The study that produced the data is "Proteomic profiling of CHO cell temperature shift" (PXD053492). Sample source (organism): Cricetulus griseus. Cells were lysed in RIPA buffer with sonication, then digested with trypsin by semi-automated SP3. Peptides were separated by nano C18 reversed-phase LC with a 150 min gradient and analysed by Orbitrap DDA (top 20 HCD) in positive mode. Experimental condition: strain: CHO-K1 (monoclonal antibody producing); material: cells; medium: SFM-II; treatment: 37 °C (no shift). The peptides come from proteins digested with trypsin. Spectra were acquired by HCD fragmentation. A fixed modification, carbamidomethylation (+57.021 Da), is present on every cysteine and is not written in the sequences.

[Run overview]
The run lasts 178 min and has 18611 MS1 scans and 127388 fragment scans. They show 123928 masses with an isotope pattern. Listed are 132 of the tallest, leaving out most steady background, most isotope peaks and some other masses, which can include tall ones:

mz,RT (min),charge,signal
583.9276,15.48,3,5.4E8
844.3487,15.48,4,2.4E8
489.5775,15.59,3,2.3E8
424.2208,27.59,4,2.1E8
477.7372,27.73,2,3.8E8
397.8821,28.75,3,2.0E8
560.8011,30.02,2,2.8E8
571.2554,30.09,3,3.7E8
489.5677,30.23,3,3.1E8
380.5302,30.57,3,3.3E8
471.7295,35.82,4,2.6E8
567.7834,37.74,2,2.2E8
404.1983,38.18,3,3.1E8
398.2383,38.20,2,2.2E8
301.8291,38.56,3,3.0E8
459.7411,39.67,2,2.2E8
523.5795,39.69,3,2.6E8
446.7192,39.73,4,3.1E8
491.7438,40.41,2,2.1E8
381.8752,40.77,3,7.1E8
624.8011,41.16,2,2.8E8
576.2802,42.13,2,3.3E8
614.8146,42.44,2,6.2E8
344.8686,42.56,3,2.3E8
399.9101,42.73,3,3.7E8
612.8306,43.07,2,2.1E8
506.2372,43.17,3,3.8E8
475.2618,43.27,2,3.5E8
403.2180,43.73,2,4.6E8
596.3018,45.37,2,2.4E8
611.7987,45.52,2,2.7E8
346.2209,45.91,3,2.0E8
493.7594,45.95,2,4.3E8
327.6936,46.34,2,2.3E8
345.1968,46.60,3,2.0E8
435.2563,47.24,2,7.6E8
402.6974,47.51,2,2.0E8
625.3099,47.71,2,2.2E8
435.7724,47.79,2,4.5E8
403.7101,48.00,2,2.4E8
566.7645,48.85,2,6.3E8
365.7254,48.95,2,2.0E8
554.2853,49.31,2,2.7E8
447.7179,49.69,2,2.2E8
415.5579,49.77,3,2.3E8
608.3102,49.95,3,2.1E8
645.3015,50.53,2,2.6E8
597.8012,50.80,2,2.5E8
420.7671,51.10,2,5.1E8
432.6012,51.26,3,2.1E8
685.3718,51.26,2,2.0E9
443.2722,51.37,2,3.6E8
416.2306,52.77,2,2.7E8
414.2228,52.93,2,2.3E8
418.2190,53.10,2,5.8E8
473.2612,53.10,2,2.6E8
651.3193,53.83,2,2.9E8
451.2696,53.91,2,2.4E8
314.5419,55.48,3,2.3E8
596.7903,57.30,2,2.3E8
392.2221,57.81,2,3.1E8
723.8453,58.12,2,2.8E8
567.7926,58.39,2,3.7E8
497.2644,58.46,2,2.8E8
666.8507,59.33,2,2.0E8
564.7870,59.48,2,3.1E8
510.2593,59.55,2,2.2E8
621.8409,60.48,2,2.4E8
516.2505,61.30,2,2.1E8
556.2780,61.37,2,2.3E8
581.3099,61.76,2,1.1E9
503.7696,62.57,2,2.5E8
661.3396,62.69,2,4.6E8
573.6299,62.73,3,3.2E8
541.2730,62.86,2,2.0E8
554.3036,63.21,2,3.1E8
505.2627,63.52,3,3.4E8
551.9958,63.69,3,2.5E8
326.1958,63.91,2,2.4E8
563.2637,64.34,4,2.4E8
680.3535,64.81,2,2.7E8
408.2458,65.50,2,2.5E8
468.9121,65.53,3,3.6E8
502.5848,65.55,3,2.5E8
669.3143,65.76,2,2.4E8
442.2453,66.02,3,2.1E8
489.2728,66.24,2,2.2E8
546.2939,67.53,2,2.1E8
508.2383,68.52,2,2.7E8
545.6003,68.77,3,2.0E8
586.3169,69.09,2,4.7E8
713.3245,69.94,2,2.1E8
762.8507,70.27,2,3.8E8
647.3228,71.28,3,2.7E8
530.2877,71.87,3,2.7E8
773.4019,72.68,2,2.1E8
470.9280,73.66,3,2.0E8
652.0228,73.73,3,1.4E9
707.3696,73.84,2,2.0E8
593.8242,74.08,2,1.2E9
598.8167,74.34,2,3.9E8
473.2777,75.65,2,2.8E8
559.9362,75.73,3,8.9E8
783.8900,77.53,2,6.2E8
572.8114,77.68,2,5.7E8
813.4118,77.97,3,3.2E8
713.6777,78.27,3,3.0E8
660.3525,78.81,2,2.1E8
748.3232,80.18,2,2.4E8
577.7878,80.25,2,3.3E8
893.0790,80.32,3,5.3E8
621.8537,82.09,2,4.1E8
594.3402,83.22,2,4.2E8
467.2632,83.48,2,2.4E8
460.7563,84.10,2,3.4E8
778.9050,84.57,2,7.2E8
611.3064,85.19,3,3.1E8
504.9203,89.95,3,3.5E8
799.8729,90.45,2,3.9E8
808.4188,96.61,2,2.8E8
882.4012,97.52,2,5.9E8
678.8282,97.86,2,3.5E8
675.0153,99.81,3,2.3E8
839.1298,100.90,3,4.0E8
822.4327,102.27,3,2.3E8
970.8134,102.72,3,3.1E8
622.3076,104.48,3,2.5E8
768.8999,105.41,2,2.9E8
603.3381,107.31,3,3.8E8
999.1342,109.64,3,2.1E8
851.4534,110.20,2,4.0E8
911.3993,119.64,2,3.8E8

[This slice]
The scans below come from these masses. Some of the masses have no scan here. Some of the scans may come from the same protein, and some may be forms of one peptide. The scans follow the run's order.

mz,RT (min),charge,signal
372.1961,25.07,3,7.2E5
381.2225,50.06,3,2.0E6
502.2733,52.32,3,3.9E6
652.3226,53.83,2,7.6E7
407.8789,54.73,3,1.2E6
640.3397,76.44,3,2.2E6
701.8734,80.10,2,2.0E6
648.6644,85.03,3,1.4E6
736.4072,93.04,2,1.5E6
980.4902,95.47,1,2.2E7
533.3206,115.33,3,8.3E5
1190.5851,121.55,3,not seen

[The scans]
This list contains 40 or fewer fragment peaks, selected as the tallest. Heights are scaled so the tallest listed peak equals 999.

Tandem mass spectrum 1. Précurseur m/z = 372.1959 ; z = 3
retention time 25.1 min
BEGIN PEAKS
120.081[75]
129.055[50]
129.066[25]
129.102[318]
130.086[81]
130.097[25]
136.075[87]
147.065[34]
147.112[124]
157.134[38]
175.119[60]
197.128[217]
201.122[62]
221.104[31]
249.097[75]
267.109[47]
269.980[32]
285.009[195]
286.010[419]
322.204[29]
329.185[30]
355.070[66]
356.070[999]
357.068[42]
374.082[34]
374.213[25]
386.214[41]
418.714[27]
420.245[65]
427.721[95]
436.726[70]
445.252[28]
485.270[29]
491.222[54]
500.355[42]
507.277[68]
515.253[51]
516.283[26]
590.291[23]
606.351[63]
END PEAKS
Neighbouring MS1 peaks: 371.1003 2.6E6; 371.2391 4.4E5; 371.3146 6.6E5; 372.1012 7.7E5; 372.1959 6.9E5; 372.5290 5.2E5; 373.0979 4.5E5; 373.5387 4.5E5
Proposed sequence: ELEHVSSSVK
ID confidence: 99%
Could also be: none
From: Golgin subfamily A member 4 isoform X2 (Golga4, A0A9J7FX88)
Assignments: [(129.102, "y1-H2O"), (130.086, "y1-NH3"), (147.112, "y1"), (420.245, "y4"), (427.721, "y8-H2O++"), (436.726, "y8++"), (491.222, "b4-H2O"), (507.277, "y5"), (590.291, "b5-H2O"), (606.351, "y6")]

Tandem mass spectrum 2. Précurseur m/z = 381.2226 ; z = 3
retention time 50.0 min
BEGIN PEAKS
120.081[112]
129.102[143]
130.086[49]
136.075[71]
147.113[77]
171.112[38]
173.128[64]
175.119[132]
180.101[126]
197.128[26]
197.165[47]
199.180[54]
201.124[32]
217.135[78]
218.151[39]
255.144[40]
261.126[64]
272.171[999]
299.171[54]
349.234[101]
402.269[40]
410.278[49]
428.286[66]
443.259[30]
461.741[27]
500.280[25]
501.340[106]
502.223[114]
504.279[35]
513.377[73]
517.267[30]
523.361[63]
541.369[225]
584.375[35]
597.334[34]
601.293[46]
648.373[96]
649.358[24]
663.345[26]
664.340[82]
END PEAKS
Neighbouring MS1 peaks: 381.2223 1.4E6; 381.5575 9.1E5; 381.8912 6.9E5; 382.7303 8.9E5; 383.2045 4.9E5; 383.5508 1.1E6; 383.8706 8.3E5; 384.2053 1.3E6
Proposed sequence: KVLSLVDDPR
ID confidence: 99%
Could also be: none
From: Large ribosomal subunit protein mL37 (Mrpl37, A0A3L7I6M7)
Assignments: [(173.128, "internal LS-CO"), (175.119, "y1"), (201.124, "internal LS"), (255.144, "y2-NH3"), (272.171, "y2"), (410.278, "b4-H2O"), (428.286, "b4"), (502.223, "y4"), (513.377, "a5"), (523.361, "b5-H2O"), (541.369, "b5"), (601.293, "y5")]

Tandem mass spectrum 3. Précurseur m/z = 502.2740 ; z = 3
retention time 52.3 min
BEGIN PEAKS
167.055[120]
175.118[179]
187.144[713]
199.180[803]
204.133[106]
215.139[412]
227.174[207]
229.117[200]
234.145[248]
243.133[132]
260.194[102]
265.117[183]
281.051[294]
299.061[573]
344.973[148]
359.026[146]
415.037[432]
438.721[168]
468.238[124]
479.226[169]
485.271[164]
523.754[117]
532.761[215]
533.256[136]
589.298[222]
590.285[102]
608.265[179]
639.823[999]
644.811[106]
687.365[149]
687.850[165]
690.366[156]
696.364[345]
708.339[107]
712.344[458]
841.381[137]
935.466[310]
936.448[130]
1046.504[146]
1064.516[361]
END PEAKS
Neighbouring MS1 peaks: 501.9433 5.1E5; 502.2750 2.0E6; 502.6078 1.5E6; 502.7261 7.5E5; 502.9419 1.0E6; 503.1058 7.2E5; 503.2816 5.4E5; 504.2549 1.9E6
Proposed sequence: LLTLESEKEEVSK
ID confidence: 99%
Could also be: none
From: Golgin subfamily A member 4 isoform X2 (Golga4, A0A9J7FX88)
Assignments: [(187.144, "internal LT-CO"), (199.180, "a2"), (215.139, "internal LT"), (227.174, "b2"), (229.117, "internal EV"), (234.145, "y2"), (243.133, "internal LE"), (468.238, "y8++"), (523.754, "y9-H2O++"), (532.761, "y9++"), (589.298, "y10++"), (639.823, "y11++"), (687.365, "y12-H2O++"), (687.850, "y12-NH3++"), (696.364, "y12++"), (935.466, "y8"), (1046.504, "y9-H2O"), (1064.516, "y9")]

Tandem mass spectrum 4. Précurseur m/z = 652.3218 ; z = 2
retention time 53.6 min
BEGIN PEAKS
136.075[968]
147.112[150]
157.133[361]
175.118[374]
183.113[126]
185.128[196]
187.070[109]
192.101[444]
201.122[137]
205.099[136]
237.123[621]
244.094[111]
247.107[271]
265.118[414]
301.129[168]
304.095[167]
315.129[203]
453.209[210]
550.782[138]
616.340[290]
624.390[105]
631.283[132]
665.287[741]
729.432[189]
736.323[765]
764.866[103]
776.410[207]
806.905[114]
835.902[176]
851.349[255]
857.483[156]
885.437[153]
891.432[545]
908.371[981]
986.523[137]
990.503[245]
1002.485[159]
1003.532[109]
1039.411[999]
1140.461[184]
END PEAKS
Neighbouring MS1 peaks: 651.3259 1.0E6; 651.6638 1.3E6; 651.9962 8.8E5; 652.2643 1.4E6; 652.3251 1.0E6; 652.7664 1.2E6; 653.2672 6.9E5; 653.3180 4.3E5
Proposed sequence: TSEEQLAELQR
ID confidence: 90%
Could also be: none
From: Golgin subfamily A member 4 isoform X2 (Golga4, A0A9J7FX88)
Assignments: [(175.118, "y1"), (616.340, "y5"), (857.483, "y7"), (986.523, "y8")]
Another precursor seems to contribute: YTMGDAPDYDR/2 at m/z 652.26, with b2 265.118, y3 453.209, y5 665.287, y6 736.323, y7 851.349, y8 908.371, y9 1039.411, y10 1140.461

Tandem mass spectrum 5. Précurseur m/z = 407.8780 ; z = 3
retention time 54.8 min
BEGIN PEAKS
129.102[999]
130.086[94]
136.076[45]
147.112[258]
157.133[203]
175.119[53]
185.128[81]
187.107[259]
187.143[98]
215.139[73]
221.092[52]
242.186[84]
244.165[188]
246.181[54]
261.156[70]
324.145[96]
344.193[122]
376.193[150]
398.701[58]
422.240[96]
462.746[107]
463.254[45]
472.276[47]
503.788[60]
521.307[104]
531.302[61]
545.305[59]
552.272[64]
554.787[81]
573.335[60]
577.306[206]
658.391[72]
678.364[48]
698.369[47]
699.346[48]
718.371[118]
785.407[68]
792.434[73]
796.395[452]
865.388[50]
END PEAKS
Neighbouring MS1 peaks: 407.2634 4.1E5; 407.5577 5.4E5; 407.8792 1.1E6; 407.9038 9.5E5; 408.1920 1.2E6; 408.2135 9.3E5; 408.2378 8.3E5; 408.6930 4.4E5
Proposed sequence: LWHSPEDIPK
ID confidence: 99%
Could also be: none
From: Large ribosomal subunit protein mL37 (Mrpl37, A0A3L7I6M7)
Assignments: [(129.102, "y1-H2O"), (130.086, "y1-NH3"), (147.112, "y1"), (244.165, "y2"), (472.276, "y4"), (698.369, "y6"), (785.407, "y7"), (865.388, "b7")]

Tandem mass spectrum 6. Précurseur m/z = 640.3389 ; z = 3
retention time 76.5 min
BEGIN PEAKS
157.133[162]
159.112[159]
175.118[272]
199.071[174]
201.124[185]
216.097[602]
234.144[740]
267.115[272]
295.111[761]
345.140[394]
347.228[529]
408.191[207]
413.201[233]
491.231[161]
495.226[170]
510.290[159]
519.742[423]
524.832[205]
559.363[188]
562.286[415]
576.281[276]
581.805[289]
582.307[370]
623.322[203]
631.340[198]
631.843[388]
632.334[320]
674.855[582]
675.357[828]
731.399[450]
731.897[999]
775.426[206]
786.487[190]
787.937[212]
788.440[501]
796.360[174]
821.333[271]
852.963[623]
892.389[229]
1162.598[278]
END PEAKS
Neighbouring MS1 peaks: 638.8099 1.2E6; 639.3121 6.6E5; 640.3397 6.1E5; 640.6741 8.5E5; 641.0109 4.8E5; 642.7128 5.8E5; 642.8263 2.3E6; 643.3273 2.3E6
Proposed sequence: TNELLSVSGDKTDAILSR
ID confidence: 99%
Could also be: none
From: Golgin subfamily A member 4 isoform X2 (Golga4, A0A9J7FX88)
Assignments: [(175.118, "y1"), (199.071, "b2-NH3"), (216.097, "b2"), (345.140, "b3"), (581.805, "y11++"), (582.307, "y11++ 13C"), (623.322, "b12++"), (631.340, "y12++"), (674.855, "y13++"), (675.357, "y13++ 13C"), (731.399, "y14++"), (775.426, "y7"), (787.937, "y15++"), (1162.598, "y11")]

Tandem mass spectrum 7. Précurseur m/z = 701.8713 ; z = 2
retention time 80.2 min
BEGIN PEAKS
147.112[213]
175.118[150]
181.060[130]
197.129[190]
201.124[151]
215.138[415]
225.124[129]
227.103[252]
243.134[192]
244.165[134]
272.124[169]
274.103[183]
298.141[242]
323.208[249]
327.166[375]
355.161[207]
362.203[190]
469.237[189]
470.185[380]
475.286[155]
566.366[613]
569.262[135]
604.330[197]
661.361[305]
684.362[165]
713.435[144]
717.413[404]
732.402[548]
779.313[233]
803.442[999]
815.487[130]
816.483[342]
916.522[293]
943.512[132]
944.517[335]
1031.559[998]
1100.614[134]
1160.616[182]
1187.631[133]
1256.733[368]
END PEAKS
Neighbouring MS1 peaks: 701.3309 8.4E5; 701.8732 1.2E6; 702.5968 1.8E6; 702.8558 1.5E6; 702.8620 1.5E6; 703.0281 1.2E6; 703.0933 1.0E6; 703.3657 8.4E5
Proposed sequence: ELENTVLELSQK
ID confidence: 99%
Could also be: none
From: Golgin subfamily A member 4 isoform X2 (Golga4, A0A9J7FX88)
Assignments: [(147.112, "y1"), (215.138, "a2"), (225.124, "b2-H2O"), (243.134, "b2"), (362.203, "y3"), (475.286, "y4"), (569.262, "b5-H2O"), (604.330, "y5"), (717.413, "y6"), (816.483, "y7"), (1160.616, "y10")]

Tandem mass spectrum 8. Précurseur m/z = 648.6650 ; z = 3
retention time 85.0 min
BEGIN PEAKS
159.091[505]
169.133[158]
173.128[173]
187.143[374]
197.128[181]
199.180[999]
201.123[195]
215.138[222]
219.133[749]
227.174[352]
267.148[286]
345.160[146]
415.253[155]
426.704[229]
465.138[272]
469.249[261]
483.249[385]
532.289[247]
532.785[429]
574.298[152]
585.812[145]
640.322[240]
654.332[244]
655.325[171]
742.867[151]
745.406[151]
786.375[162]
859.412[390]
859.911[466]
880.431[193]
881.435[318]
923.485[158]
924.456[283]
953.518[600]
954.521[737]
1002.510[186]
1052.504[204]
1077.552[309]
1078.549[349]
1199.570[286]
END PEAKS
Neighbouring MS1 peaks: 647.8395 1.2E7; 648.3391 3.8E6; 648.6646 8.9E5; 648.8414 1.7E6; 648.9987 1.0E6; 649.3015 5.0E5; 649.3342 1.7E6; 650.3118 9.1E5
Proposed sequence: IIFSGNLFQYQEDNKK
ID confidence: 90%
Could also be: none
From: Niban apoptosis regulator 2 (Niban2, A0A8C2M9G1)
Assignments: [(199.180, "a2"), (227.174, "b2"), (859.412, "y14++"), (859.911, "y14++ 13C"), (924.456, "y7"), (1052.504, "y8"), (1199.570, "y9")]

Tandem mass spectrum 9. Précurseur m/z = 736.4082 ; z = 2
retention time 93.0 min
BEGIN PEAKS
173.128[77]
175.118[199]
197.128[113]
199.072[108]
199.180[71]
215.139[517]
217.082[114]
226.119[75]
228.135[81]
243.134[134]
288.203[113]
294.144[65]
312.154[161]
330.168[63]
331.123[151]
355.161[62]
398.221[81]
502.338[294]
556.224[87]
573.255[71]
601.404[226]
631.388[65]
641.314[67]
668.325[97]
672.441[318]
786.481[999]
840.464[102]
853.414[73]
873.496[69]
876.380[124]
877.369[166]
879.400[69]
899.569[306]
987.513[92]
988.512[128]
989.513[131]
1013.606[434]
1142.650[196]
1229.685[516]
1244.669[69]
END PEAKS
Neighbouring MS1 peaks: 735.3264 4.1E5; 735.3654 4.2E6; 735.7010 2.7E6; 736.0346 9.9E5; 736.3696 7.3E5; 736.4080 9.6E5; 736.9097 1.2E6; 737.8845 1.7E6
Proposed sequence: ELSENINAVTLLR
ID confidence: 99%
Could also be: none
From: Golgin subfamily A member 4 isoform X2 (Golga4, A0A9J7FX88)
Assignments: [(175.118, "y1"), (199.072, "internal SE-H2O"), (215.139, "a2"), (217.082, "internal SE"), (228.135, "internal NI"), (243.134, "b2"), (288.203, "y2"), (312.154, "b3-H2O"), (330.168, "b3"), (331.123, "internal SEN"), (502.338, "y4"), (556.224, "b5-NH3"), (573.255, "b5"), (601.404, "y5"), (668.325, "b6-H2O"), (672.441, "y6"), (786.481, "y7"), (853.414, "b8-H2O"), (899.569, "y8"), (1013.606, "y9"), (1142.650, "y10"), (1229.685, "y11")]

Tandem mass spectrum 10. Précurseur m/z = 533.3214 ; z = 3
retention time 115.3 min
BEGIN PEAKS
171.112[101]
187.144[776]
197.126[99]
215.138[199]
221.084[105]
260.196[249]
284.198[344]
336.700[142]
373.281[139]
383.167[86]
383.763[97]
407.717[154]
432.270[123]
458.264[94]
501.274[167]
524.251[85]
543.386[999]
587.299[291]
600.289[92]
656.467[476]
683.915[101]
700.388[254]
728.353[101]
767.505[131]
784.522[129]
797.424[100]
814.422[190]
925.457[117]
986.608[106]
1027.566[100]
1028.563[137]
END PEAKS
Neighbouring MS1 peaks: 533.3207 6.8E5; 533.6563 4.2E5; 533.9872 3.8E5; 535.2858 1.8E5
Proposed sequence: TLKDELNQLGLLLK
ID confidence: 99%
Could also be: none
From: Golgin subfamily A member 4 isoform X2 (Golga4, A0A9J7FX88)
Assignments: [(171.112, "internal LG"), (187.144, "y3++"), (197.126, "b2-H2O"), (215.138, "b2"), (260.196, "y2"), (284.198, "internal LGL"), (373.281, "y3"), (407.717, "b7++"), (458.264, "b4"), (543.386, "y5"), (587.299, "b5"), (656.467, "y6"), (700.388, "b6"), (767.505, "y7-NH3"), (784.522, "y7"), (814.422, "b7"), (925.457, "b8-NH3")]

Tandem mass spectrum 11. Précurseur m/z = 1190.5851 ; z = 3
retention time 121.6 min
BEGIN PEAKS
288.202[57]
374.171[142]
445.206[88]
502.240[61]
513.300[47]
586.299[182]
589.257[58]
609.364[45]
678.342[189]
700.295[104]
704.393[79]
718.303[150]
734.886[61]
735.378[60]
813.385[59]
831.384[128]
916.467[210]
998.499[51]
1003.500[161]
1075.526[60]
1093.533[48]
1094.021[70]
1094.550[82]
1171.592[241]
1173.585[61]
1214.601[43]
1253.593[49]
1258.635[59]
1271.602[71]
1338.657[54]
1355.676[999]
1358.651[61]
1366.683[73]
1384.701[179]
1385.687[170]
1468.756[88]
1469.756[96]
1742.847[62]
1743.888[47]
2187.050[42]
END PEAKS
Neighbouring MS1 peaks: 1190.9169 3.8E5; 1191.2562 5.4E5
Proposed sequence: QVVSVIQDEESGLPFEAGSELPSPASPDSVTELR
ID confidence: 90%
Could also be: none
From: Niban apoptosis regulator 2 (Niban2, A0A8C2M9G1)
Assignments: [(288.202, "y2"), (374.171, "internal PFE"), (445.206, "internal PFEA"), (513.300, "b5"), (586.299, "y11++"), (589.257, "internal PFEAGS"), (609.364, "b6-NH3"), (678.342, "y13++"), (704.393, "y6"), (734.886, "y14++"), (916.467, "y8"), (998.499, "b9"), (1003.500, "y9"), (1093.533, "y21++"), (1171.592, "y11"), (1214.601, "b11"), (1253.593, "b12-H2O"), (1258.635, "y12"), (1271.602, "b12"), (1338.657, "y13-NH3"), (1355.676, "y13"), (1366.683, "b13-H2O"), (1384.701, "b13"), (1468.756, "y14"), (1469.756, "y14 13C")]

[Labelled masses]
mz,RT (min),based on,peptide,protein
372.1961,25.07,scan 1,ELEHVSSSVK,Golga4
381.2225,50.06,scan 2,KVLSLVDDPR,Mrpl37
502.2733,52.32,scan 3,LLTLESEKEEVSK,Golga4
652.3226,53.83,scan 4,TSEEQLAELQR,Golga4
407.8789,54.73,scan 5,LWHSPEDIPK,Mrpl37
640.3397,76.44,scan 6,TNELLSVSGDKTDAILSR,Golga4
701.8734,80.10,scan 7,ELENTVLELSQK,Golga4
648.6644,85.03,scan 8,IIFSGNLFQYQEDNKK,Niban2
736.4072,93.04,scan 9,ELSENINAVTLLR,Golga4
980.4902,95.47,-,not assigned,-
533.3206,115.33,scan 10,TLKDELNQLGLLLK,Golga4
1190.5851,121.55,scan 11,QVVSVIQDEESGLPFEAGSELPSPASPDSVTELR,Niban2

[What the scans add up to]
- Scans 1, 3, 4, 6, 7, 9 and 10: 7 peptides of Golgin subfamily A member 4 isoform X2 (Golga4, A0A9J7FX88). These scans cover residues 528-538, 808-821, 1030-1041, 1126-1138, 1278-1295, 1393-1405 and 1653-1662 of its 2271 residues.
- Scans 2 and 5: 2 peptides of Large ribosomal subunit protein mL37 (Mrpl37, A0A3L7I6M7). These scans cover residues 135-144 and 163-172 of its 423 residues.
- Scans 8 and 11: 2 peptides of Niban apoptosis regulator 2 (Niban2, A0A8C2M9G1). These scans cover residues 69-84 and 623-656 of its 748 residues.